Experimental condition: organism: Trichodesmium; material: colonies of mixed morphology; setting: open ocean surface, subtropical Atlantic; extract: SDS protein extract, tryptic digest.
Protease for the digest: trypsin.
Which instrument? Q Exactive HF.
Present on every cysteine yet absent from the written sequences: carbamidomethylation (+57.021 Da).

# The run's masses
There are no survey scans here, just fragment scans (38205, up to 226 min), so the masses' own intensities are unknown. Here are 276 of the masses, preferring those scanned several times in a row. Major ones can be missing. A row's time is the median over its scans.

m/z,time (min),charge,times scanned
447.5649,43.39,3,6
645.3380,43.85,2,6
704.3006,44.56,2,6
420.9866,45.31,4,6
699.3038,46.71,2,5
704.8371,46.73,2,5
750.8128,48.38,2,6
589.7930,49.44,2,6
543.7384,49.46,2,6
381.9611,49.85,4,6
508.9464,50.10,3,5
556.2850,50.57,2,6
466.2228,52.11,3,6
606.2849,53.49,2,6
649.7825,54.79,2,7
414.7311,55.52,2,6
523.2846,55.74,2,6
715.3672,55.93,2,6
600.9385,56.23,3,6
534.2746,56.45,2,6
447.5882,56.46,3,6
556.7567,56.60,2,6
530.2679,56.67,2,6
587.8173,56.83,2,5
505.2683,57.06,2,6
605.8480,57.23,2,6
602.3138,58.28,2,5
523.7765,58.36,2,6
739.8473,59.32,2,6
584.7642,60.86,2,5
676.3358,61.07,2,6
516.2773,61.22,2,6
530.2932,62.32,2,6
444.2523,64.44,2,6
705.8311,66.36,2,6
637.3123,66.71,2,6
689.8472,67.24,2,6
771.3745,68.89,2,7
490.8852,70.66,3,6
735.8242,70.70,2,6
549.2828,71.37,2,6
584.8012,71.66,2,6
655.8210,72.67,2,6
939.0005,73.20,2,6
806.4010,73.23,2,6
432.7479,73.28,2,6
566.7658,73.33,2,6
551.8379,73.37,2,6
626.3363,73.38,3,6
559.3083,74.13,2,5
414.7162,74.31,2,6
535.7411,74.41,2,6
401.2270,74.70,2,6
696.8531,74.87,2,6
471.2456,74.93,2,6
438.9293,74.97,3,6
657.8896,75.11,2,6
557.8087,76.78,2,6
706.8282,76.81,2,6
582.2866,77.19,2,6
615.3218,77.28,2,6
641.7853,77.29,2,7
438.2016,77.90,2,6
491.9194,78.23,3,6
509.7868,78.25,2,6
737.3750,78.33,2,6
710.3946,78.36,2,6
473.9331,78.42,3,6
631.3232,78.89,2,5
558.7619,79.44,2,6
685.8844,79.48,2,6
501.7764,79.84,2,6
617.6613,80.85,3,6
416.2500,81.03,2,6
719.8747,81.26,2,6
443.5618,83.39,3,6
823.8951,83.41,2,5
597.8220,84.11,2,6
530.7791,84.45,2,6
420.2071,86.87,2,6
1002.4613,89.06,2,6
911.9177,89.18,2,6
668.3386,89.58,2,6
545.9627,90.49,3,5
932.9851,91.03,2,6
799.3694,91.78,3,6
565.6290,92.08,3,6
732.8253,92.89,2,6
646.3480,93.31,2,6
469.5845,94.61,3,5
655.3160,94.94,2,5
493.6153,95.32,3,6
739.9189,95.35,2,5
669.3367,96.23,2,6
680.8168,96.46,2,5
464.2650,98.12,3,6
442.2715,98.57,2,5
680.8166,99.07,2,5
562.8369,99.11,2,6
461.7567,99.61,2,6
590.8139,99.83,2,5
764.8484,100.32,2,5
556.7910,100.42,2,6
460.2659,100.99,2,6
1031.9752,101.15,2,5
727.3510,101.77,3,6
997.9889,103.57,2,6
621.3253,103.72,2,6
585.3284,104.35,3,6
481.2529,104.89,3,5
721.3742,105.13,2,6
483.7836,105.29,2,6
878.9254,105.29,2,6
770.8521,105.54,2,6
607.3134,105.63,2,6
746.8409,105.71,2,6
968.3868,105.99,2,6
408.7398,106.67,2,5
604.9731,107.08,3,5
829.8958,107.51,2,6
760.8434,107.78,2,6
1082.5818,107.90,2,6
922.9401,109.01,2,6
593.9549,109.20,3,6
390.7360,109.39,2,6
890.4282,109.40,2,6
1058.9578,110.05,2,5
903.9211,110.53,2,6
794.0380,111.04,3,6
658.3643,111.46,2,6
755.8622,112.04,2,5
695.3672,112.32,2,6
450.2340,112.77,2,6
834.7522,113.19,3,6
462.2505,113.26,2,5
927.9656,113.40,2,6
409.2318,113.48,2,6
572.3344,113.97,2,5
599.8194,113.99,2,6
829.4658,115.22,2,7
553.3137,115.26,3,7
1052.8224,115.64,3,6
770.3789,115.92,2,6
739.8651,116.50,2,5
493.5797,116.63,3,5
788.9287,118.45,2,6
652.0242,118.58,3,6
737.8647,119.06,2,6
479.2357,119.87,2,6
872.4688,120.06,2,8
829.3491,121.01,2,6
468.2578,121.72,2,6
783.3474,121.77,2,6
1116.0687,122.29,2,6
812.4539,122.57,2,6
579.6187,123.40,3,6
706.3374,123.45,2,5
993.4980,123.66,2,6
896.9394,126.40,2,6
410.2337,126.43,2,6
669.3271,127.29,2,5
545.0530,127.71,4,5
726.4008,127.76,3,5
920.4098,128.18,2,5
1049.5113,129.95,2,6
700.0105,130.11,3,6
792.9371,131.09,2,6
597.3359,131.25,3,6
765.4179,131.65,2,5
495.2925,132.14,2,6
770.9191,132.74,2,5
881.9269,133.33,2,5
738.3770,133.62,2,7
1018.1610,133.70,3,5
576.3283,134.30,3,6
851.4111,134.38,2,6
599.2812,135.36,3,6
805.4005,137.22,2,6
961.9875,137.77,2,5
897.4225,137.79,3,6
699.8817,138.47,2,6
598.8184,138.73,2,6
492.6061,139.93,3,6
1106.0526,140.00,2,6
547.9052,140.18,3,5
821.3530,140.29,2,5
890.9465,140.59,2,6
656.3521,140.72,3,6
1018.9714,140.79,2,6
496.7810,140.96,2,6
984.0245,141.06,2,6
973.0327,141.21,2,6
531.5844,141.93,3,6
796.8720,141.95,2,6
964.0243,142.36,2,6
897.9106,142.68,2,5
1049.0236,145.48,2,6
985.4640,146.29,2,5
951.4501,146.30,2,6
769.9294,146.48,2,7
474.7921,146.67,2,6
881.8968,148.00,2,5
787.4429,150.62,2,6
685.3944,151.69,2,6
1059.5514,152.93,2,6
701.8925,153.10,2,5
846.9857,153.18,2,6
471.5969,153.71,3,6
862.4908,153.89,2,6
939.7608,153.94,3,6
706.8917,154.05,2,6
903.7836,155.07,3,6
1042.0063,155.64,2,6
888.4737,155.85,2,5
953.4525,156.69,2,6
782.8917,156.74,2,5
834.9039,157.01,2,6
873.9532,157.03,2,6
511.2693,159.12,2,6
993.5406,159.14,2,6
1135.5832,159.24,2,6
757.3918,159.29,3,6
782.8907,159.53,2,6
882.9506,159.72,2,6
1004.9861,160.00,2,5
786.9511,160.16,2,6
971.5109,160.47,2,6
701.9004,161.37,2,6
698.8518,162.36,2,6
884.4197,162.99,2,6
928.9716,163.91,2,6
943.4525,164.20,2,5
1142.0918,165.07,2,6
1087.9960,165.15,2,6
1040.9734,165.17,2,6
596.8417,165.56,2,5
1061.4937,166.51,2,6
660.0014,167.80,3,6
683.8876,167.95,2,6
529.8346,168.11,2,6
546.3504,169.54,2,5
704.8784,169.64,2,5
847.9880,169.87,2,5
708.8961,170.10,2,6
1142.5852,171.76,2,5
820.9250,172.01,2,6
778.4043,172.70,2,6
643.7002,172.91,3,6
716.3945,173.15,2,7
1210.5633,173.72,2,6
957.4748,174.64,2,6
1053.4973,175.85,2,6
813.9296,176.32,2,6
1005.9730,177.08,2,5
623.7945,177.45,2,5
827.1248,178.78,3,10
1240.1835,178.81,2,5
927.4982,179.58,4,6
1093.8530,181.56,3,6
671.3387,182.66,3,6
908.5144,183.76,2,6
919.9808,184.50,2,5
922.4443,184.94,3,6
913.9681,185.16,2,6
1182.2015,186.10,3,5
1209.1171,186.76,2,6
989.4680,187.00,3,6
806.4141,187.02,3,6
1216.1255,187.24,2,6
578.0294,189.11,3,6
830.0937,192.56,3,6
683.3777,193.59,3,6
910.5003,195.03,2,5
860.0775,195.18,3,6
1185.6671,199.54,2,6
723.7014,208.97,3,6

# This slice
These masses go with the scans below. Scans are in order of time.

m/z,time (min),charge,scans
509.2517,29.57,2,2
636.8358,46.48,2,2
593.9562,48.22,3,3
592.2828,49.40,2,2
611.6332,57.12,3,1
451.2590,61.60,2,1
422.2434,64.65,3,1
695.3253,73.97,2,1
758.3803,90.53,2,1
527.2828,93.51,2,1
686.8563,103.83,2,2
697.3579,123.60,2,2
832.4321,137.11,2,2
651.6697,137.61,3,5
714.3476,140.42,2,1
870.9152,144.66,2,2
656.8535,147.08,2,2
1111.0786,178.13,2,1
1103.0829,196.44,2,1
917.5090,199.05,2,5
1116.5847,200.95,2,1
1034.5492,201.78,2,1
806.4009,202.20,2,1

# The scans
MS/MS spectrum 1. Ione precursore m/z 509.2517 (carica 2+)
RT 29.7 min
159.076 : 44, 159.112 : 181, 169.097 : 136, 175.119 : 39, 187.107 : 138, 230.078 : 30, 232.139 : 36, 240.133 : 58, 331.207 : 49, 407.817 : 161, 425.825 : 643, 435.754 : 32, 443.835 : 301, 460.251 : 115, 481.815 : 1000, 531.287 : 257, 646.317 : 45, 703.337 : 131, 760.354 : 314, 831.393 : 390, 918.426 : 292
Peptide candidates:
- VSAGGDAEVGR - almost certain
Assignments:
159.076 : 44 (SA internal), 159.112 : 181 (a2), 169.097 : 136 (b2-H2O), 175.119 : 39 (y1), 187.107 : 138 (b2), 230.078 : 30 (GGD internal), 232.139 : 36 (y2), 240.133 : 58 (b3-H2O), 331.207 : 49 (y3), 407.817 : 161 (unknown), 425.825 : 643 (unknown), 435.754 : 32 (unknown), 443.835 : 301 (unknown), 460.251 : 115 (y4), 481.815 : 1000 (unknown), 531.287 : 257 (y5), 646.317 : 45 (y6), 703.337 : 131 (y7), 760.354 : 314 (y8), 831.393 : 390 (y9), 918.426 : 292 (y10)

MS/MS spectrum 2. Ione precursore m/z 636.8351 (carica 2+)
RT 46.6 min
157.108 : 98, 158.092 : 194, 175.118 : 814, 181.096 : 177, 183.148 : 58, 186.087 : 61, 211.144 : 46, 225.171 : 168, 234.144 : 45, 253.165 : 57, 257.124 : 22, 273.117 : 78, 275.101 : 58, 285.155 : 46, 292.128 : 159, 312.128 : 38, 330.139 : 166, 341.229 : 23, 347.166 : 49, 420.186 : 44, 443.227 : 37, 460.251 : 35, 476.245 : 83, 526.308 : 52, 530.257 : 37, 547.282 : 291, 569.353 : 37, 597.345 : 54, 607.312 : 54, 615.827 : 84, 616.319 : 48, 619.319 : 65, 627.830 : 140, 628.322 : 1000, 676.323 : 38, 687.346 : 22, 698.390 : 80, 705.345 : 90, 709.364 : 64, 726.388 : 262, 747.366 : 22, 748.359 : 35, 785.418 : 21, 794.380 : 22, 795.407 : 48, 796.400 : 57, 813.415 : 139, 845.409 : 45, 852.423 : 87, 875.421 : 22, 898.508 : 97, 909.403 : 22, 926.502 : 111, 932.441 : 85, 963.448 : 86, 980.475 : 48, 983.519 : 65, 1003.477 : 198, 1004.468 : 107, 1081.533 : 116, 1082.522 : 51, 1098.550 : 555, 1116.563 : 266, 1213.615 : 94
Peptide candidates:
- RLAGQAESLGDR - almost certain
Assignments:
157.108 : 98 (y1-H2O), 158.092 : 194 (y1-NH3), 175.118 : 814 (y1), 181.096 : 177 (unknown), 183.148 : 58 (unknown), 186.087 : 61 (GQ internal), 211.144 : 46 (unknown), 225.171 : 168 (unknown), 234.144 : 45 (unknown), 253.165 : 57 (b2-NH3), 257.124 : 22 (AGQ internal), 273.117 : 78 (y2-NH3), 275.101 : 58 (unknown), 285.155 : 46 (unknown), 292.128 : 159 (unknown), 312.128 : 38 (unknown), 330.139 : 166 (y3-NH3), 341.229 : 23 (b3), 347.166 : 49 (y3), 420.186 : 44 (unknown), 443.227 : 37 (y4-NH3), 460.251 : 35 (y4), 476.245 : 83 (unknown), 526.308 : 52 (b5), 530.257 : 37 (y5-NH3), 547.282 : 291 (y5), 569.353 : 37 (a6), 597.345 : 54 (b6), 607.312 : 54 (unknown), 615.827 : 84 (unknown), 616.319 : 48 (unknown), 619.319 : 65 (unknown), 627.830 : 140 (precursor-H2O 2+), 628.322 : 1000 (precursor-NH3 2+), 676.323 : 38 (y6), 687.346 : 22 (unknown), 698.390 : 80 (a7), 705.345 : 90 (unknown), 709.364 : 64 (b7-NH3), 726.388 : 262 (b7), 747.366 : 22 (y7), 748.359 : 35 (unknown), 785.418 : 21 (a8), 794.380 : 22 (unknown), 795.407 : 48 (b8-H2O), 796.400 : 57 (b8-NH3), 813.415 : 139 (b8), 845.409 : 45 (unknown), 852.423 : 87 (unknown), 875.421 : 22 (y8), 898.508 : 97 (a9), 909.403 : 22 (unknown), 926.502 : 111 (b9), 932.441 : 85 (y9), 963.448 : 86 (unknown), 980.475 : 48 (unknown), 983.519 : 65 (b10), 1003.477 : 198 (y10), 1004.468 : 107 (unknown), 1081.533 : 116 (b11-NH3), 1082.522 : 51 (unknown), 1098.550 : 555 (b11), 1116.563 : 266 (y11), 1213.615 : 94 (unknown)
Apparently also in the isolation window: YQQFGTAGNASK, charge 2, m/z 636.30; its peaks: y2 = 234.144, b2 = 292.128, b3 = 420.186, y5 = 476.245, y9 = 852.423, y10 = 980.475

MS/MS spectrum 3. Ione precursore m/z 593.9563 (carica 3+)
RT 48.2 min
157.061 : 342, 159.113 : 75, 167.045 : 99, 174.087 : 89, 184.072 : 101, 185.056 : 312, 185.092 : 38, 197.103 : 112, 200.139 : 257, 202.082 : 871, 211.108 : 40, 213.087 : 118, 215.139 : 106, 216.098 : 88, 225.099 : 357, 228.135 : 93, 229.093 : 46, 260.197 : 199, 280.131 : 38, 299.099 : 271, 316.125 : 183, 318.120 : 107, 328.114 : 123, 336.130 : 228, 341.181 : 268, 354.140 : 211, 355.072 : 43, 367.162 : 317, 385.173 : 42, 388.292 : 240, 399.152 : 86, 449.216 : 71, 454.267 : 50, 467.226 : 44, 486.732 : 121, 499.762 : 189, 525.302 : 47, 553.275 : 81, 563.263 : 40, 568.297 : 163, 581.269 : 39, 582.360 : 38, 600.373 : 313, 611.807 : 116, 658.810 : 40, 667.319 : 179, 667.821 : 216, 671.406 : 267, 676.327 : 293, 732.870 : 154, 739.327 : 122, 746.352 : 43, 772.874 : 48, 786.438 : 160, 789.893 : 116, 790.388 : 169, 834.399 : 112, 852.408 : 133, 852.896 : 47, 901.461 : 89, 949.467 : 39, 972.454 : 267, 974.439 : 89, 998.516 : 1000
Peptide candidates:
- SNNIESHPDDAPDKLK - almost certain
Assignments:
157.061 : 342 (unknown), 159.113 : 75 (unknown), 167.045 : 99 (unknown), 174.087 : 89 (a2), 184.072 : 101 (b2-H2O), 185.056 : 312 (b2-NH3), 185.092 : 38 (PD-CO internal), 197.103 : 112 (SH-CO internal), 200.139 : 257 (NI-CO internal), 202.082 : 871 (b2), 211.108 : 40 (unknown), 213.087 : 118 (PD internal), 215.139 : 106 (unknown), 216.098 : 88 (unknown), 225.099 : 357 (SH internal), 228.135 : 93 (NI internal), 229.093 : 46 (NN internal), 260.197 : 199 (y2), 280.131 : 38 (unknown), 299.099 : 271 (b3-NH3), 316.125 : 183 (b3), 318.120 : 107 (unknown), 328.114 : 123 (PDD internal), 336.130 : 228 (ESH-H2O internal), 341.181 : 268 (PDK internal), 354.140 : 211 (ESH internal), 355.072 : 43 (unknown), 367.162 : 317 (unknown), 385.173 : 42 (unknown), 388.292 : 240 (y3), 399.152 : 86 (PDDA internal), 449.216 : 71 (unknown), 454.267 : 50 (PDKL internal), 467.226 : 44 (IESH internal), 486.732 : 121 (unknown), 499.762 : 189 (y9 2+), 525.302 : 47 (unknown), 553.275 : 81 (unknown), 563.263 : 40 (unknown), 568.297 : 163 (y10 2+), 581.269 : 39 (unknown), 582.360 : 38 (y5-H2O), 600.373 : 313 (y5), 611.807 : 116 (y11 2+), 658.810 : 40 (unknown), 667.319 : 179 (y12-H2O 2+), 667.821 : 216 (y12-NH3 2+), 671.406 : 267 (y6), 676.327 : 293 (y12 2+), 732.870 : 154 (y13 2+), 739.327 : 122 (unknown), 746.352 : 43 (unknown), 772.874 : 48 (unknown), 786.438 : 160 (y7), 789.893 : 116 (y14 2+), 790.388 : 169 (y14 2+ isotope), 834.399 : 112 (unknown), 852.408 : 133 (unknown), 852.896 : 47 (unknown), 901.461 : 89 (y8), 949.467 : 39 (unknown), 972.454 : 267 (unknown), 974.439 : 89 (unknown), 998.516 : 1000 (y9)

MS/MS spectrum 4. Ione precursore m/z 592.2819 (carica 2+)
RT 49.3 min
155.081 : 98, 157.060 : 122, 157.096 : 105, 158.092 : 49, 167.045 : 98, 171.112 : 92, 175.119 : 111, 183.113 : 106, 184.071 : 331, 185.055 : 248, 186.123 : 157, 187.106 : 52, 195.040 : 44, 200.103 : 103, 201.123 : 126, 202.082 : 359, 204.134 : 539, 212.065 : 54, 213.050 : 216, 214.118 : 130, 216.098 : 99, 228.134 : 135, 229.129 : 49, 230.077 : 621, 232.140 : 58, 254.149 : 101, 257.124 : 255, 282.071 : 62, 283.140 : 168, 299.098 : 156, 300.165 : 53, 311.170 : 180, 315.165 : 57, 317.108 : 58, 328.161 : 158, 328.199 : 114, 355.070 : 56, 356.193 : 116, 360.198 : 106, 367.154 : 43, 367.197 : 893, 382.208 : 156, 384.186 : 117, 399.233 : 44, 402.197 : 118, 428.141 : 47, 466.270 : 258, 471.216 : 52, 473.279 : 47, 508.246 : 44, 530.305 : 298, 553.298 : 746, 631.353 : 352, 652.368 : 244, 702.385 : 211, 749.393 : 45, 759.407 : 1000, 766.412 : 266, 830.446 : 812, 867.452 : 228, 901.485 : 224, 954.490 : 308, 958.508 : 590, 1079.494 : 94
Peptide candidates:
- NDSTNVSVYGK - almost certain
Assignments:
155.081 : 98 (unknown), 157.060 : 122 (unknown), 157.096 : 105 (unknown), 158.092 : 49 (unknown), 167.045 : 98 (unknown), 171.112 : 92 (unknown), 175.119 : 111 (unknown), 183.113 : 106 (unknown), 184.071 : 331 (unknown), 185.055 : 248 (unknown), 186.123 : 157 (y2-H2O), 187.106 : 52 (y2-NH3), 195.040 : 44 (unknown), 200.103 : 103 (unknown), 201.123 : 126 (unknown), 202.082 : 359 (a2), 204.134 : 539 (y2), 212.065 : 54 (b2-H2O), 213.050 : 216 (b2-NH3), 214.118 : 130 (unknown), 216.098 : 99 (unknown), 228.134 : 135 (unknown), 229.129 : 49 (unknown), 230.077 : 621 (b2), 232.140 : 58 (unknown), 254.149 : 101 (unknown), 257.124 : 255 (unknown), 282.071 : 62 (unknown), 283.140 : 168 (unknown), 299.098 : 156 (b3-H2O), 300.165 : 53 (unknown), 311.170 : 180 (unknown), 315.165 : 57 (TNV internal), 317.108 : 58 (b3), 328.161 : 158 (unknown), 328.199 : 114 (unknown), 355.070 : 56 (unknown), 356.193 : 116 (unknown), 360.198 : 106 (unknown), 367.154 : 43 (unknown), 367.197 : 893 (y3), 382.208 : 156 (unknown), 384.186 : 117 (unknown), 399.233 : 44 (unknown), 402.197 : 118 (STNV internal), 428.141 : 47 (unknown), 466.270 : 258 (y4), 471.216 : 52 (unknown), 473.279 : 47 (unknown), 508.246 : 44 (unknown), 530.305 : 298 (unknown), 553.298 : 746 (y5), 631.353 : 352 (unknown), 652.368 : 244 (y6), 702.385 : 211 (unknown), 749.393 : 45 (y7-NH3), 759.407 : 1000 (unknown), 766.412 : 266 (y7), 830.446 : 812 (unknown), 867.452 : 228 (y8), 901.485 : 224 (unknown), 954.490 : 308 (y9), 958.508 : 590 (unknown), 1079.494 : 94 (unknown)

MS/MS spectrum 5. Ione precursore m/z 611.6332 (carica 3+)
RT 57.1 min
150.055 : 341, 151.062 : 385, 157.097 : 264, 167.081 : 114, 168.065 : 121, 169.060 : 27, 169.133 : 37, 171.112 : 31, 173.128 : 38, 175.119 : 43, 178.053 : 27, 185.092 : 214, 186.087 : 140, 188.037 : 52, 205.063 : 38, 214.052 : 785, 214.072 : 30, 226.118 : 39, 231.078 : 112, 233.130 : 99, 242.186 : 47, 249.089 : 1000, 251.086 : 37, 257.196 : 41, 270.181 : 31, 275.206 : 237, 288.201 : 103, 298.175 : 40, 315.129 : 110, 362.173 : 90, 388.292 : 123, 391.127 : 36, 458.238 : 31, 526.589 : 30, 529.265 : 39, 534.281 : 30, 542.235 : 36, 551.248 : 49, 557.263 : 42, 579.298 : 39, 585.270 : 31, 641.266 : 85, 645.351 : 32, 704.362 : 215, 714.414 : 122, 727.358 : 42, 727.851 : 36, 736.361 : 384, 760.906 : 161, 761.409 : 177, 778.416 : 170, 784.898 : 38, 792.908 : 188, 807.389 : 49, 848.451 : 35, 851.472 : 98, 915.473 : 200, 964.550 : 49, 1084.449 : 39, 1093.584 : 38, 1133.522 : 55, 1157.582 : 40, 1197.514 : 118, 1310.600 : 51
Peptide candidates:
- TM[Oxidation]IGQEELHNM[Oxidation]EIKK - almost certain
Assignments:
150.055 : 341 (unknown), 151.062 : 385 (unknown), 157.097 : 264 (unknown), 167.081 : 114 (unknown), 168.065 : 121 (unknown), 169.060 : 27 (unknown), 169.133 : 37 (unknown), 171.112 : 31 (unknown), 173.128 : 38 (unknown), 175.119 : 43 (unknown), 178.053 : 27 (unknown), 185.092 : 214 (b2-CH4SO), 186.087 : 140 (unknown), 188.037 : 52 (unknown), 205.063 : 38 (unknown), 214.052 : 785 (unknown), 214.072 : 30 (unknown), 226.118 : 39 (unknown), 231.078 : 112 (b2-H2O), 233.130 : 99 (unknown), 242.186 : 47 (unknown), 249.089 : 1000 (b2), 251.086 : 37 (unknown), 257.196 : 41 (y2-H2O), 270.181 : 31 (unknown), 275.206 : 237 (y2), 288.201 : 103 (unknown), 298.175 : 40 (b3-CH4SO), 315.129 : 110 (GQE internal), 362.173 : 90 (b3), 388.292 : 123 (y3), 391.127 : 36 (NM[Oxidation]E internal), 458.238 : 31 (y7 2+), 526.589 : 30 (unknown), 529.265 : 39 (unknown), 534.281 : 30 (unknown), 542.235 : 36 (unknown), 551.248 : 49 (unknown), 557.263 : 42 (unknown), 579.298 : 39 (y9 2+), 585.270 : 31 (b10 2+), 641.266 : 85 (unknown), 645.351 : 32 (unknown), 704.362 : 215 (y12-CH4SO 2+), 714.414 : 122 (y6-CH4SO), 727.358 : 42 (y12-H2O 2+), 727.851 : 36 (y12-NH3 2+), 736.361 : 384 (y12 2+), 760.906 : 161 (y13-CH4SO 2+), 761.409 : 177 (y13-CH4SO 2+ isotope), 778.416 : 170 (y6), 784.898 : 38 (unknown), 792.908 : 188 (y13 2+), 807.389 : 49 (unknown), 848.451 : 35 (unknown), 851.472 : 98 (y7-CH4SO), 915.473 : 200 (y7), 964.550 : 49 (y8-CH4SO), 1084.449 : 39 (unknown), 1093.584 : 38 (unknown), 1133.522 : 55 (unknown), 1157.582 : 40 (y9), 1197.514 : 118 (unknown), 1310.600 : 51 (unknown)

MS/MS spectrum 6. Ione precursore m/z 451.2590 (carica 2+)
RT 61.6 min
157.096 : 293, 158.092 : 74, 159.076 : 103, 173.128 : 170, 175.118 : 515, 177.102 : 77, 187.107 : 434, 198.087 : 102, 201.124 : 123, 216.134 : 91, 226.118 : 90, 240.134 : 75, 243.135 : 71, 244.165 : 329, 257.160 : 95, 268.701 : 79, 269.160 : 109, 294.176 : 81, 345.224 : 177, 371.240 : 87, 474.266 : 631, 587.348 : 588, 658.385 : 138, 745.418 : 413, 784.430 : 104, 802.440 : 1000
Peptide candidates:
- VGSALEAVR - almost certain
Assignments:
157.096 : 293 (b2), 158.092 : 74 (y1-NH3), 159.076 : 103 (SA internal), 173.128 : 170 (unknown), 175.118 : 515 (y1), 177.102 : 77 (unknown), 187.107 : 434 (unknown), 198.087 : 102 (unknown), 201.124 : 123 (unknown), 216.134 : 91 (a3), 226.118 : 90 (b3-H2O), 240.134 : 75 (unknown), 243.135 : 71 (LE internal), 244.165 : 329 (unknown), 257.160 : 95 (y2-NH3), 268.701 : 79 (unknown), 269.160 : 109 (unknown), 294.176 : 81 (y5 2+), 345.224 : 177 (y3), 371.240 : 87 (unknown), 474.266 : 631 (y4), 587.348 : 588 (y5), 658.385 : 138 (y6), 745.418 : 413 (y7), 784.430 : 104 (y8-H2O), 802.440 : 1000 (y8)

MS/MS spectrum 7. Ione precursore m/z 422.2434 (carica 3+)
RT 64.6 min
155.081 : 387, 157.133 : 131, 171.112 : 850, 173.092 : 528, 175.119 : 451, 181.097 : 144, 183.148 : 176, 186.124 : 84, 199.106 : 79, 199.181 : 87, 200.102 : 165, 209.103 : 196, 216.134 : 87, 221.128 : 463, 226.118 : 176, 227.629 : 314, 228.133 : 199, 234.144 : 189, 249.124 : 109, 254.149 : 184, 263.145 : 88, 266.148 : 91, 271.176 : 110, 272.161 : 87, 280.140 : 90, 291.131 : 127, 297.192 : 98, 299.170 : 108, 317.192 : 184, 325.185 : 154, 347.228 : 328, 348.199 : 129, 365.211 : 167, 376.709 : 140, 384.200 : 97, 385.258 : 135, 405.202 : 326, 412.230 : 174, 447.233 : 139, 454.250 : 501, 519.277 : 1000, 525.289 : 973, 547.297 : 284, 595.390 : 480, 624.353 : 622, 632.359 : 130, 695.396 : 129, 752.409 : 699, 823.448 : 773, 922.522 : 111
Peptide candidates:
- VATAVAGAVAHAAR - almost certain
Assignments:
155.081 : 387 (AT-H2O internal), 157.133 : 131 (unknown), 171.112 : 850 (b2), 173.092 : 528 (AT internal), 175.119 : 451 (y1), 181.097 : 144 (unknown), 183.148 : 176 (unknown), 186.124 : 84 (unknown), 199.106 : 79 (unknown), 199.181 : 87 (unknown), 200.102 : 165 (AGA internal), 209.103 : 196 (AH internal), 216.134 : 87 (unknown), 221.128 : 463 (unknown), 226.118 : 176 (unknown), 227.629 : 314 (y4 2+), 228.133 : 199 (VAG internal), 234.144 : 189 (unknown), 249.124 : 109 (unknown), 254.149 : 184 (b3-H2O), 263.145 : 88 (y5 2+), 266.148 : 91 (unknown), 271.176 : 110 (unknown), 272.161 : 87 (b3), 280.140 : 90 (AHA internal), 291.131 : 127 (unknown), 297.192 : 98 (unknown), 299.170 : 108 (AVAG internal), 317.192 : 184 (y3), 325.185 : 154 (b4-H2O), 347.228 : 328 (unknown), 348.199 : 129 (y7 2+), 365.211 : 167 (unknown), 376.709 : 140 (y8 2+), 384.200 : 97 (unknown), 385.258 : 135 (unknown), 405.202 : 326 (unknown), 412.230 : 174 (y9 2+), 447.233 : 139 (unknown), 454.250 : 501 (y4), 519.277 : 1000 (unknown), 525.289 : 973 (y5), 547.297 : 284 (unknown), 595.390 : 480 (unknown), 624.353 : 622 (y6), 632.359 : 130 (unknown), 695.396 : 129 (y7), 752.409 : 699 (y8), 823.448 : 773 (y9), 922.522 : 111 (y10)

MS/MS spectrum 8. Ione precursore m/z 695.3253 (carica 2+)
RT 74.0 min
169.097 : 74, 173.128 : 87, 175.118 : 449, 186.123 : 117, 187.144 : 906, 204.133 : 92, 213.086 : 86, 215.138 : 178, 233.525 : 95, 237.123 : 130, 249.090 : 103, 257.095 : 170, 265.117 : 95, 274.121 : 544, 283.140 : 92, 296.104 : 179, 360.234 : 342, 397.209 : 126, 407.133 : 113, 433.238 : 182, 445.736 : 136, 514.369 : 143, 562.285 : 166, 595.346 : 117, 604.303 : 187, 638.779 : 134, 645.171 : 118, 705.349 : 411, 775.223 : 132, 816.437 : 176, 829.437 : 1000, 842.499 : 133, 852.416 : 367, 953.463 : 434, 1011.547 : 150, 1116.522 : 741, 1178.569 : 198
Peptide candidates: not identified

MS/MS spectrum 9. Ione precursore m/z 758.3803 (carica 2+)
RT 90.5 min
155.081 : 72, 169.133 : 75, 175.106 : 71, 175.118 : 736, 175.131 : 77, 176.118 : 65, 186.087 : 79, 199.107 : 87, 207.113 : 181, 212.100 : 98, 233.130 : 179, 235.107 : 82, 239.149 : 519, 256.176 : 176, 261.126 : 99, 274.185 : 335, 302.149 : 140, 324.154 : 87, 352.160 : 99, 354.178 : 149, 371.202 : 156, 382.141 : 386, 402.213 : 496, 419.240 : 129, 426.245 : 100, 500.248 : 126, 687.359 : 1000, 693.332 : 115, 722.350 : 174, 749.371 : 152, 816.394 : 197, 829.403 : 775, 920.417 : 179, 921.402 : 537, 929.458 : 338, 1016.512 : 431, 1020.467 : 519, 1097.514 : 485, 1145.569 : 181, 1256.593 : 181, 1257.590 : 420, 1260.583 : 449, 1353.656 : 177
Peptide candidates: unidentified

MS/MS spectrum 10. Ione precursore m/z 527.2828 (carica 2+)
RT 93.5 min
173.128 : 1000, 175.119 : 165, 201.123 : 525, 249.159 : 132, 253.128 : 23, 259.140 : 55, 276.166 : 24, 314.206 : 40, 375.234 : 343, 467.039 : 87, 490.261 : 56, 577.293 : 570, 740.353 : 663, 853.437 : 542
Peptide candidates:
- SLLYSDVTR - almost certain
Assignments:
173.128 : 1000 (a2), 175.119 : 165 (y1), 201.123 : 525 (b2), 249.159 : 132 (unknown), 253.128 : 23 (unknown), 259.140 : 55 (y2-NH3), 276.166 : 24 (y2), 314.206 : 40 (b3), 375.234 : 343 (y3), 467.039 : 87 (unknown), 490.261 : 56 (y4), 577.293 : 570 (y5), 740.353 : 663 (y6), 853.437 : 542 (y7)

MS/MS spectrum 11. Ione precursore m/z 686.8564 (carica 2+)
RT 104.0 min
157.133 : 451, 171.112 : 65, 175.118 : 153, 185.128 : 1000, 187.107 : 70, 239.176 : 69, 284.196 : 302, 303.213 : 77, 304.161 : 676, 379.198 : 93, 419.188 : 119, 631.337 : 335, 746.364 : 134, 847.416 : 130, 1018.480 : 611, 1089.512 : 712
Peptide candidates:
- ALVAGNTDVLDER - almost certain
Assignments:
157.133 : 451 (a2), 171.112 : 65 (VA internal), 175.118 : 153 (y1), 185.128 : 1000 (b2), 187.107 : 70 (unknown), 239.176 : 69 (unknown), 284.196 : 302 (b3), 303.213 : 77 (unknown), 304.161 : 676 (y2), 379.198 : 93 (unknown), 419.188 : 119 (y3), 631.337 : 335 (y5), 746.364 : 134 (y6), 847.416 : 130 (y7), 1018.480 : 611 (y9), 1089.512 : 712 (y10)

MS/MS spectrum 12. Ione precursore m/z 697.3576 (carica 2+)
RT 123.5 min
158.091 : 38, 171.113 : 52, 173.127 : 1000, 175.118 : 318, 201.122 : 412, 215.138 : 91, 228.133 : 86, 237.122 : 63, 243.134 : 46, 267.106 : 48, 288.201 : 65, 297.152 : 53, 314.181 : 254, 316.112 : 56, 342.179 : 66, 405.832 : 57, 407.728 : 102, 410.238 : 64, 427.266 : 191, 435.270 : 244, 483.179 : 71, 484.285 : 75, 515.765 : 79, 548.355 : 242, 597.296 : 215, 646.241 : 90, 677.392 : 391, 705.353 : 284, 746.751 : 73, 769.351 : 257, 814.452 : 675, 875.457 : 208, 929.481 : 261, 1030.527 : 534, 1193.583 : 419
Peptide candidates:
- SLYTDHEIFLR - almost certain
Assignments:
158.091 : 38 (y1-NH3), 171.113 : 52 (unknown), 173.127 : 1000 (a2), 175.118 : 318 (y1), 201.122 : 412 (b2), 215.138 : 91 (EI-CO internal), 228.133 : 86 (unknown), 237.122 : 63 (unknown), 243.134 : 46 (EI internal), 267.106 : 48 (HE internal), 288.201 : 65 (y2), 297.152 : 53 (unknown), 314.181 : 254 (unknown), 316.112 : 56 (unknown), 342.179 : 66 (unknown), 405.832 : 57 (unknown), 407.728 : 102 (y6 2+), 410.238 : 64 (unknown), 427.266 : 191 (unknown), 435.270 : 244 (y3), 483.179 : 71 (TDHE internal), 484.285 : 75 (unknown), 515.765 : 79 (y8 2+), 548.355 : 242 (y4), 597.296 : 215 (y9 2+), 646.241 : 90 (unknown), 677.392 : 391 (y5), 705.353 : 284 (unknown), 746.751 : 73 (unknown), 769.351 : 257 (unknown), 814.452 : 675 (y6), 875.457 : 208 (unknown), 929.481 : 261 (y7), 1030.527 : 534 (y8), 1193.583 : 419 (y9)

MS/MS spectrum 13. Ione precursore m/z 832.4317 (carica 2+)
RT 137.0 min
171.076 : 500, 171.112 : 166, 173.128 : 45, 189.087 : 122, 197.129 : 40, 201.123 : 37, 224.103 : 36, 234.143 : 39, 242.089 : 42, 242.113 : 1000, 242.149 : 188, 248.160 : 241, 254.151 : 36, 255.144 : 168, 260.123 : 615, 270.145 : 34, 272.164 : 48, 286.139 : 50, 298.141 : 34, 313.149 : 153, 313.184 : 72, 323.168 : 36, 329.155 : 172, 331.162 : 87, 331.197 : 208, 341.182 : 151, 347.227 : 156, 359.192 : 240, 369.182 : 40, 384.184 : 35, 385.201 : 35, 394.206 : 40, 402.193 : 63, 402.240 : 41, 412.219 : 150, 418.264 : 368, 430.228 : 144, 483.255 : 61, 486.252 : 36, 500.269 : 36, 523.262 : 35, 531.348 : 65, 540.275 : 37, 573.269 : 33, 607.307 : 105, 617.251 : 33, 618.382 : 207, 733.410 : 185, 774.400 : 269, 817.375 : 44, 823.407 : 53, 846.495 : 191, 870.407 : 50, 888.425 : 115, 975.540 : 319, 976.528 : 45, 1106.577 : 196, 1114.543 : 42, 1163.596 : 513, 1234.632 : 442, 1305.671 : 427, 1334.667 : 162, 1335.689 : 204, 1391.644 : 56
Peptide candidates:
- STAVAAGMELDSIAVTK - almost certain
Assignments:
171.076 : 500 (b2-H2O), 171.112 : 166 (AV internal), 173.128 : 45 (SI-CO internal), 189.087 : 122 (b2), 197.129 : 40 (unknown), 201.123 : 37 (SI internal), 224.103 : 36 (unknown), 234.143 : 39 (unknown), 242.089 : 42 (unknown), 242.113 : 1000 (b3-H2O), 242.149 : 188 (AVA internal), 248.160 : 241 (y2), 254.151 : 36 (unknown), 255.144 : 168 (unknown), 260.123 : 615 (b3), 270.145 : 34 (unknown), 272.164 : 48 (unknown), 286.139 : 50 (unknown), 298.141 : 34 (unknown), 313.149 : 153 (unknown), 313.184 : 72 (AVAA internal), 323.168 : 36 (unknown), 329.155 : 172 (unknown), 331.162 : 87 (unknown), 331.197 : 208 (a4), 341.182 : 151 (b4-H2O), 347.227 : 156 (y3), 359.192 : 240 (b4), 369.182 : 40 (unknown), 384.184 : 35 (unknown), 385.201 : 35 (unknown), 394.206 : 40 (unknown), 402.193 : 63 (unknown), 402.240 : 41 (unknown), 412.219 : 150 (b5-H2O), 418.264 : 368 (y4), 430.228 : 144 (b5), 483.255 : 61 (b6-H2O), 486.252 : 36 (unknown), 500.269 : 36 (unknown), 523.262 : 35 (unknown), 531.348 : 65 (y5), 540.275 : 37 (b7-H2O), 573.269 : 33 (unknown), 607.307 : 105 (unknown), 617.251 : 33 (unknown), 618.382 : 207 (y6), 733.410 : 185 (y7), 774.400 : 269 (unknown), 817.375 : 44 (unknown), 823.407 : 53 (unknown), 846.495 : 191 (y8), 870.407 : 50 (unknown), 888.425 : 115 (unknown), 975.540 : 319 (y9), 976.528 : 45 (unknown), 1106.577 : 196 (y10), 1114.543 : 42 (unknown), 1163.596 : 513 (y11), 1234.632 : 442 (y12), 1305.671 : 427 (y13), 1334.667 : 162 (unknown), 1335.689 : 204 (unknown), 1391.644 : 56 (unknown)

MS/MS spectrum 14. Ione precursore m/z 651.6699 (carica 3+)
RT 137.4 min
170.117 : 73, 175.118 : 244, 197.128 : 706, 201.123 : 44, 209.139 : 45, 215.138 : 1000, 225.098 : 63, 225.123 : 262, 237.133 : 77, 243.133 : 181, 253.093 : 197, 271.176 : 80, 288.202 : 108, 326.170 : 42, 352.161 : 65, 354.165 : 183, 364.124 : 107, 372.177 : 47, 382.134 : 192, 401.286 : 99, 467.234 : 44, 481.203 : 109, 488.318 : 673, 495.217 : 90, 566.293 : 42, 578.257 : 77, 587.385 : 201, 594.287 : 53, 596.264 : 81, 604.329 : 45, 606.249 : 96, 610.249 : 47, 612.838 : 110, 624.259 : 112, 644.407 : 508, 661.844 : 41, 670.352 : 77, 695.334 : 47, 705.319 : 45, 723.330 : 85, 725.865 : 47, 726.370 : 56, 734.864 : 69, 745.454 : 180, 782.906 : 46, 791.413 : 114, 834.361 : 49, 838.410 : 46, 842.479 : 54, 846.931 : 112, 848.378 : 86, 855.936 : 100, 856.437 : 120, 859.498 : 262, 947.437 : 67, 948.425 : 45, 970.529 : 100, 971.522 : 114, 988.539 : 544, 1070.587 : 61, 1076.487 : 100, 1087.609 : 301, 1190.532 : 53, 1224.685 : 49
Peptide candidates:
- EIELEDHVENTGVSLIR - almost certain
Assignments:
170.117 : 73 (unknown), 175.118 : 244 (y1), 197.128 : 706 (unknown), 201.123 : 44 (SL internal), 209.139 : 45 (HV-CO internal), 215.138 : 1000 (a2), 225.098 : 63 (DH-CO internal), 225.123 : 262 (b2-H2O), 237.133 : 77 (HV internal), 243.133 : 181 (b2), 253.093 : 197 (DH internal), 271.176 : 80 (y2-NH3), 288.202 : 108 (y2), 326.170 : 42 (unknown), 352.161 : 65 (DHV internal), 354.165 : 183 (b3-H2O), 364.124 : 107 (EDH-H2O internal), 372.177 : 47 (b3), 382.134 : 192 (EDH internal), 401.286 : 99 (y3), 467.234 : 44 (unknown), 481.203 : 109 (EDHV internal), 488.318 : 673 (y4), 495.217 : 90 (LEDH internal), 566.293 : 42 (unknown), 578.257 : 77 (unknown), 587.385 : 201 (y5), 594.287 : 53 (unknown), 596.264 : 81 (b10-NH3 2+), 604.329 : 45 (y11-NH3 2+), 606.249 : 96 (unknown), 610.249 : 47 (unknown), 612.838 : 110 (y11 2+), 624.259 : 112 (unknown), 644.407 : 508 (y6), 661.844 : 41 (unknown), 670.352 : 77 (y12 2+), 695.334 : 47 (unknown), 705.319 : 45 (unknown), 723.330 : 85 (unknown), 725.865 : 47 (y13-H2O 2+), 726.370 : 56 (y13-H2O 2+ isotope), 734.864 : 69 (y13 2+), 745.454 : 180 (y7), 782.906 : 46 (y14-NH3 2+), 791.413 : 114 (y14 2+), 834.361 : 49 (unknown), 838.410 : 46 (unknown), 842.479 : 54 (y8-NH3), 846.931 : 112 (y15-H2O 2+), 848.378 : 86 (b7-H2O), 855.936 : 100 (y15 2+), 856.437 : 120 (y15 2+ isotope), 859.498 : 262 (y8), 947.437 : 67 (b8-H2O), 948.425 : 45 (unknown), 970.529 : 100 (y9-H2O), 971.522 : 114 (y9-NH3), 988.539 : 544 (y9), 1070.587 : 61 (y10-NH3), 1076.487 : 100 (b9-H2O), 1087.609 : 301 (y10), 1190.532 : 53 (b10-H2O), 1224.685 : 49 (unknown)

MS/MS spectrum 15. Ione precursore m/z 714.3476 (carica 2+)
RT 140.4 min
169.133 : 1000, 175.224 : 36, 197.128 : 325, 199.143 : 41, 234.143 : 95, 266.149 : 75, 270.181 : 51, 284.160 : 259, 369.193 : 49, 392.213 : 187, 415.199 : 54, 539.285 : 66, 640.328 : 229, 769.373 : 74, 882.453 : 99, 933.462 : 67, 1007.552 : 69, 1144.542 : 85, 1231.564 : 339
Peptide candidates:
- PVSMMIETFGTSK - almost certain
Assignments:
169.133 : 1000 (a2), 175.224 : 36 (unknown), 197.128 : 325 (b2), 199.143 : 41 (unknown), 234.143 : 95 (y2), 266.149 : 75 (b3-H2O), 270.181 : 51 (unknown), 284.160 : 259 (b3), 369.193 : 49 (unknown), 392.213 : 187 (y4), 415.199 : 54 (b4), 539.285 : 66 (y5), 640.328 : 229 (y6), 769.373 : 74 (y7), 882.453 : 99 (y8), 933.462 : 67 (unknown), 1007.552 : 69 (unknown), 1144.542 : 85 (y10), 1231.564 : 339 (y11)

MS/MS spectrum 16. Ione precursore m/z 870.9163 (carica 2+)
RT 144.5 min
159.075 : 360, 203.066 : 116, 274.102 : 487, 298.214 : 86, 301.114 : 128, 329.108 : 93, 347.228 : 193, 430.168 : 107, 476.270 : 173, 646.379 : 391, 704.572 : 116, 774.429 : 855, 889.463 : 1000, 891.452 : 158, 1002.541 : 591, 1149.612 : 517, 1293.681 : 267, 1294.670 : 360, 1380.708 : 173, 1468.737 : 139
Peptide candidates:
- SADSSGSFIDGAGLESLK - almost certain
Assignments:
159.075 : 360 (b2), 203.066 : 116 (DS internal), 274.102 : 487 (b3), 298.214 : 86 (unknown), 301.114 : 128 (DGAG internal), 329.108 : 93 (unknown), 347.228 : 193 (y3), 430.168 : 107 (unknown), 476.270 : 173 (y4), 646.379 : 391 (y6), 704.572 : 116 (unknown), 774.429 : 855 (y8), 889.463 : 1000 (y9), 891.452 : 158 (unknown), 1002.541 : 591 (y10), 1149.612 : 517 (y11), 1293.681 : 267 (y13), 1294.670 : 360 (unknown), 1380.708 : 173 (y14), 1468.737 : 139 (unknown)

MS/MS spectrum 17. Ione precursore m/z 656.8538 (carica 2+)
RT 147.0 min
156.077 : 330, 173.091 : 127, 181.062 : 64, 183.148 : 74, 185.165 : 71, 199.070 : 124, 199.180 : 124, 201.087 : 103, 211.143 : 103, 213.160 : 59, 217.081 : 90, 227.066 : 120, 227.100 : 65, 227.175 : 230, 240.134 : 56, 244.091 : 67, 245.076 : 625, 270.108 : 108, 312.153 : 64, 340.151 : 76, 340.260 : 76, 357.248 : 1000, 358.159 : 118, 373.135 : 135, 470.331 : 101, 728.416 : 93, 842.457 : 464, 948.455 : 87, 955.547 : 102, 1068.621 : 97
Peptide candidates:
- EDLLNEELPLK - almost certain
Assignments:
156.077 : 330 (unknown), 173.091 : 127 (unknown), 181.062 : 64 (unknown), 183.148 : 74 (LP-CO internal), 185.165 : 71 (unknown), 199.070 : 124 (unknown), 199.180 : 124 (LL-CO internal), 201.087 : 103 (unknown), 211.143 : 103 (LP internal), 213.160 : 59 (unknown), 217.081 : 90 (a2), 227.066 : 120 (b2-H2O), 227.100 : 65 (unknown), 227.175 : 230 (LL internal), 240.134 : 56 (unknown), 244.091 : 67 (NE internal), 245.076 : 625 (b2), 270.108 : 108 (unknown), 312.153 : 64 (unknown), 340.151 : 76 (b3-H2O), 340.260 : 76 (unknown), 357.248 : 1000 (y3), 358.159 : 118 (b3), 373.135 : 135 (NEE internal), 470.331 : 101 (y4), 728.416 : 93 (y6), 842.457 : 464 (y7), 948.455 : 87 (unknown), 955.547 : 102 (y8), 1068.621 : 97 (y9)

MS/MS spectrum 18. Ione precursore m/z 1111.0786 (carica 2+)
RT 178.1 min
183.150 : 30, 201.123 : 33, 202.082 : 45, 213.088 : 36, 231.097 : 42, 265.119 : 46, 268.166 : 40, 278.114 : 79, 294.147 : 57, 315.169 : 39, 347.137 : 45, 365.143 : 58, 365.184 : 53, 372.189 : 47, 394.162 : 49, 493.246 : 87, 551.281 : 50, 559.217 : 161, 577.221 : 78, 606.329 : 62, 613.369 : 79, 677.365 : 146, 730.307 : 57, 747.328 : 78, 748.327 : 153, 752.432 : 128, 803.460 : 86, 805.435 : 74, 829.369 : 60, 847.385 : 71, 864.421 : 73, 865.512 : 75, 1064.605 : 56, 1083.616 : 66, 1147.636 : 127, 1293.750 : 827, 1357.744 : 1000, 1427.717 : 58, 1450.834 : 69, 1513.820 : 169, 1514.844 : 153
Peptide candidates:
- ETYNSLGVPIAATVQAIQAM[Oxidation]K - almost certain
Assignments:
183.150 : 30 (unknown), 201.123 : 33 (SL internal), 202.082 : 45 (NS internal), 213.088 : 36 (b2-H2O), 231.097 : 42 (b2), 265.119 : 46 (TY internal), 268.166 : 40 (unknown), 278.114 : 79 (YN internal), 294.147 : 57 (y2), 315.169 : 39 (NSL internal), 347.137 : 45 (QAM[Oxidation] internal), 365.143 : 58 (YNS internal), 365.184 : 53 (y3), 372.189 : 47 (NSLG internal), 394.162 : 49 (b3), 493.246 : 87 (y4), 551.281 : 50 (unknown), 559.217 : 161 (unknown), 577.221 : 78 (b5-H2O), 606.329 : 62 (y5), 613.369 : 79 (y6-CH4SO), 677.365 : 146 (y6), 730.307 : 57 (unknown), 747.328 : 78 (b7-H2O), 748.327 : 153 (b7-NH3), 752.432 : 128 (unknown), 803.460 : 86 (unknown), 805.435 : 74 (y7), 829.369 : 60 (unknown), 847.385 : 71 (b8-NH3), 864.421 : 73 (b8), 865.512 : 75 (unknown), 1064.605 : 56 (unknown), 1083.616 : 66 (y11-CH4SO), 1147.636 : 127 (y11), 1293.750 : 827 (y13-CH4SO), 1357.744 : 1000 (y13), 1427.717 : 58 (unknown), 1450.834 : 69 (unknown), 1513.820 : 169 (y15), 1514.844 : 153 (unknown)

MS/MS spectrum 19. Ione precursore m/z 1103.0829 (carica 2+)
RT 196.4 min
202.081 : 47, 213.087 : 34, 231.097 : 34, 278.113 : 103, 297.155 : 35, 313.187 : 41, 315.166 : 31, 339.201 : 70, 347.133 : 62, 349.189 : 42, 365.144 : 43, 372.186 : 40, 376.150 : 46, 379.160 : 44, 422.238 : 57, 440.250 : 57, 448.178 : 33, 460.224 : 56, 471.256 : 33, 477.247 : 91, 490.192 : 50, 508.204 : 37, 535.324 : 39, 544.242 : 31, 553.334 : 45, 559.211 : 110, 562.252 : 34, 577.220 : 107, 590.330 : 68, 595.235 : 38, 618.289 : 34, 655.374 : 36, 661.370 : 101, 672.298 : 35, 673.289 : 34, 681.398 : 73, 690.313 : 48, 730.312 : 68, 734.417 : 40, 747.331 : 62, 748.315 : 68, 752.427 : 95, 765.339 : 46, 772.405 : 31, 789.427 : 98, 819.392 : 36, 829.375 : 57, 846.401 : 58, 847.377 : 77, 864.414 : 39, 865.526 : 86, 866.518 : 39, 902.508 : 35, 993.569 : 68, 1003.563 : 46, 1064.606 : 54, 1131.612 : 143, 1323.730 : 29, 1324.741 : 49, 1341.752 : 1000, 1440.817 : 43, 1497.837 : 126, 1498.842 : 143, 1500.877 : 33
Against scan 18, this peptide measures about 15.99 Da lighter. The peaks in common include that scan's b2 and b8. Shifted by that mass: that scan's y3 to 349.189, y4 to 477.247, y5 to 590.330, y6 to 661.370, y7 to 789.427.
Peptide candidates:
- ETYNSLGVPIAATVQAIQAMK - almost certain
Assignments:
202.081 : 47 (NS internal), 213.087 : 34 (b2-H2O), 231.097 : 34 (b2), 278.113 : 103 (YN internal), 297.155 : 35 (NSL-H2O internal), 313.187 : 41 (QAI internal), 315.166 : 31 (NSL internal), 339.201 : 70 (unknown), 347.133 : 62 (YNS-H2O internal), 349.189 : 42 (y3), 365.144 : 43 (YNS internal), 372.186 : 40 (NSLG internal), 376.150 : 46 (b3-H2O), 379.160 : 44 (TYN internal), 422.238 : 57 (unknown), 440.250 : 57 (unknown), 448.178 : 33 (unknown), 460.224 : 56 (y4-NH3), 471.256 : 33 (unknown), 477.247 : 91 (y4), 490.192 : 50 (b4-H2O), 508.204 : 37 (b4), 535.324 : 39 (unknown), 544.242 : 31 (unknown), 553.334 : 45 (PIAATV internal), 559.211 : 110 (unknown), 562.252 : 34 (unknown), 577.220 : 107 (b5-H2O), 590.330 : 68 (y5), 595.235 : 38 (b5), 618.289 : 34 (unknown), 655.374 : 36 (unknown), 661.370 : 101 (y6), 672.298 : 35 (unknown), 673.289 : 34 (unknown), 681.398 : 73 (unknown), 690.313 : 48 (b6-H2O), 730.312 : 68 (unknown), 734.417 : 40 (unknown), 747.331 : 62 (b7-H2O), 748.315 : 68 (b7-NH3), 752.427 : 95 (unknown), 765.339 : 46 (b7), 772.405 : 31 (y7-NH3), 789.427 : 98 (y7), 819.392 : 36 (unknown), 829.375 : 57 (unknown), 846.401 : 58 (b8-H2O), 847.377 : 77 (b8-NH3), 864.414 : 39 (b8), 865.526 : 86 (unknown), 866.518 : 39 (unknown), 902.508 : 35 (unknown), 993.569 : 68 (unknown), 1003.563 : 46 (unknown), 1064.606 : 54 (unknown), 1131.612 : 143 (y11), 1323.730 : 29 (y13-H2O), 1324.741 : 49 (y13-NH3), 1341.752 : 1000 (y13), 1440.817 : 43 (y14), 1497.837 : 126 (y15), 1498.842 : 143 (y15 isotope), 1500.877 : 33 (unknown)

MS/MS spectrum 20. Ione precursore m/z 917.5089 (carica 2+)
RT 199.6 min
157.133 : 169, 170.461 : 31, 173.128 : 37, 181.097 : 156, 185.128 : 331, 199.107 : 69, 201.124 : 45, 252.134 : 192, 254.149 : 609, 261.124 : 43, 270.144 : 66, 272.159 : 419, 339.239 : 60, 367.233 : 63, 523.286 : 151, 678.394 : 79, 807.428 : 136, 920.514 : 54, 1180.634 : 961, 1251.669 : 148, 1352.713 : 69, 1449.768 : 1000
Peptide candidates:
- ALSLPTAPYVE[Methyl]ALSFAR[Methyl] - about even
Assignments:
157.133 : 169 (a2), 170.461 : 31 (unknown), 173.128 : 37 (LS-CO internal), 181.097 : 156 (PT-H2O internal), 185.128 : 331 (b2), 199.107 : 69 (PT internal), 201.124 : 45 (LS internal), 252.134 : 192 (PTA-H2O internal), 254.149 : 609 (b3-H2O), 261.124 : 43 (PY internal), 270.144 : 66 (PTA internal), 272.159 : 419 (b3), 339.239 : 60 (unknown), 367.233 : 63 (b4-H2O), 523.286 : 151 (unknown), 678.394 : 79 (y6), 807.428 : 136 (unknown), 920.514 : 54 (y8), 1180.634 : 961 (y10), 1251.669 : 148 (y11), 1352.713 : 69 (y12), 1449.768 : 1000 (y13)

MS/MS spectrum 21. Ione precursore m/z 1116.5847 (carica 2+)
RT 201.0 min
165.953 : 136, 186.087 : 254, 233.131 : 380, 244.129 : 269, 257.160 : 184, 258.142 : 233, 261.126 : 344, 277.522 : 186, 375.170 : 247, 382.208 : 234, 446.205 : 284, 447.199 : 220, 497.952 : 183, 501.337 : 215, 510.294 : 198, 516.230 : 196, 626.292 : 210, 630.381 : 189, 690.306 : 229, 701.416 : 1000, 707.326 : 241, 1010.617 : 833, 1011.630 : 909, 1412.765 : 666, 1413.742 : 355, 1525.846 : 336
Peptide candidates:
- M[Oxidation]INANFLADTDPLVAEIIQK - more likely than not
- M[Oxidation]INANFLADTDPLVAELIQK - less likely
Mass alone cannot separate the I and L versions.
Assignments, assuming the first:
165.953 : 136 (unknown), 186.087 : 254 (NA internal), 233.131 : 380 (a2), 244.129 : 269 (unknown), 257.160 : 184 (y2-H2O), 258.142 : 233 (y2-NH3), 261.126 : 344 (b2), 277.522 : 186 (unknown), 375.170 : 247 (b3), 382.208 : 234 (b4-CH4SO), 446.205 : 284 (b4), 447.199 : 220 (NANF internal), 497.952 : 183 (unknown), 501.337 : 215 (y4), 510.294 : 198 (PLVAE internal), 516.230 : 196 (unknown), 626.292 : 210 (unknown), 630.381 : 189 (y5), 690.306 : 229 (unknown), 701.416 : 1000 (y6), 707.326 : 241 (b6), 1010.617 : 833 (y9), 1011.630 : 909 (unknown), 1412.765 : 666 (y13), 1413.742 : 355 (unknown), 1525.846 : 336 (y14)

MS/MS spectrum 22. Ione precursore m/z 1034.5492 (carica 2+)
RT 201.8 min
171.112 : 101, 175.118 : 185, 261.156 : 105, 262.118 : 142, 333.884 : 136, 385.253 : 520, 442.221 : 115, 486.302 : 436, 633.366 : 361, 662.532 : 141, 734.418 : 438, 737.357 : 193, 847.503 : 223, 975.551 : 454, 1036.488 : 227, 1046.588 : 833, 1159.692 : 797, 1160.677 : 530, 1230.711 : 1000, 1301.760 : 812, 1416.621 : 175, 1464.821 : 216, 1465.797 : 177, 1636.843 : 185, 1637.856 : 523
Peptide candidates:
- GLFNGDYAALAQLTFTPIR - almost certain
Assignments:
171.112 : 101 (b2), 175.118 : 185 (y1), 261.156 : 105 (LF internal), 262.118 : 142 (FN internal), 333.884 : 136 (unknown), 385.253 : 520 (y3), 442.221 : 115 (unknown), 486.302 : 436 (y4), 633.366 : 361 (y5), 662.532 : 141 (unknown), 734.418 : 438 (y6), 737.357 : 193 (unknown), 847.503 : 223 (y7), 975.551 : 454 (y8), 1036.488 : 227 (unknown), 1046.588 : 833 (y9), 1159.692 : 797 (y10), 1160.677 : 530 (unknown), 1230.711 : 1000 (y11), 1301.760 : 812 (y12), 1416.621 : 175 (unknown), 1464.821 : 216 (y13), 1465.797 : 177 (unknown), 1636.843 : 185 (y15), 1637.856 : 523 (unknown)

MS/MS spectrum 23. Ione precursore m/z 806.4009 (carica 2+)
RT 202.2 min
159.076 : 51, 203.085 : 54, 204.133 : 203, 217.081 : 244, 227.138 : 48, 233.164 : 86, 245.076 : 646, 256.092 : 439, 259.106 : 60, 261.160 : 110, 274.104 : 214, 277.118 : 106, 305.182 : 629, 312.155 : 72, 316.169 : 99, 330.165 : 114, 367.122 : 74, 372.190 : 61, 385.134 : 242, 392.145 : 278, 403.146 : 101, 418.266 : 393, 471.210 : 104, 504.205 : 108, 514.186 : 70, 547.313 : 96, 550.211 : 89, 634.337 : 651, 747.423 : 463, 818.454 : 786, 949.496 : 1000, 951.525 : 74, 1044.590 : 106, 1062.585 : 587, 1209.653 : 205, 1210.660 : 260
Peptide candidates:
- GTDEFLMALSELTGK - almost certain
Assignments:
159.076 : 51 (b2), 203.085 : 54 (MA internal), 204.133 : 203 (y2), 217.081 : 244 (TD internal), 227.138 : 48 (unknown), 233.164 : 86 (FL-CO internal), 245.076 : 646 (DE internal), 256.092 : 439 (b3-H2O), 259.106 : 60 (EF-H2O internal), 261.160 : 110 (FL internal), 274.104 : 214 (b3), 277.118 : 106 (EF internal), 305.182 : 629 (y3), 312.155 : 72 (LSE-H2O internal), 316.169 : 99 (LMA internal), 330.165 : 114 (LSE internal), 367.122 : 74 (unknown), 372.190 : 61 (unknown), 385.134 : 242 (b4-H2O), 392.145 : 278 (DEF internal), 403.146 : 101 (b4), 418.266 : 393 (y4), 471.210 : 104 (unknown), 504.205 : 108 (unknown), 514.186 : 70 (unknown), 547.313 : 96 (y5), 550.211 : 89 (b5), 634.337 : 651 (y6), 747.423 : 463 (y7), 818.454 : 786 (y8), 949.496 : 1000 (y9), 951.525 : 74 (unknown), 1044.590 : 106 (y10-H2O), 1062.585 : 587 (y10), 1209.653 : 205 (y11), 1210.660 : 260 (y11 isotope)

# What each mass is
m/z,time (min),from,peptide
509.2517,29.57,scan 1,VSAGGDAEVGR
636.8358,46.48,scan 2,RLAGQAESLGDR
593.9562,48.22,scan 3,SNNIESHPDDAPDKLK
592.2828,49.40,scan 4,NDSTNVSVYGK
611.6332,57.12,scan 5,TM[Oxidation]IGQEELHNM[Oxidation]EIKK
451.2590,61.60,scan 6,VGSALEAVR
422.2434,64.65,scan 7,VATAVAGAVAHAAR
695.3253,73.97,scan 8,unknown
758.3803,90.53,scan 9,unknown
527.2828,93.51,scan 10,SLLYSDVTR
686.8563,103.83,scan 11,ALVAGNTDVLDER
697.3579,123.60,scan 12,SLYTDHEIFLR
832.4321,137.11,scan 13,STAVAAGMELDSIAVTK
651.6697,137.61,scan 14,EIELEDHVENTGVSLIR
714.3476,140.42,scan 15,PVSMMIETFGTSK
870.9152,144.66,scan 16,SADSSGSFIDGAGLESLK
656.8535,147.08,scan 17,EDLLNEELPLK
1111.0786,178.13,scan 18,ETYNSLGVPIAATVQAIQAM[Oxidation]K
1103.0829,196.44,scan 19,ETYNSLGVPIAATVQAIQAMK
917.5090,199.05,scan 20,ALSLPTAPYVE[Methyl]ALSFAR[Methyl] (only a guess)
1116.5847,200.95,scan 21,M[Oxidation]INANFLADTDPLVAEIIQK (I or L uncertain)
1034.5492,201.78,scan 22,GLFNGDYAALAQLTFTPIR
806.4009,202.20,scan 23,GTDEFLMALSELTGK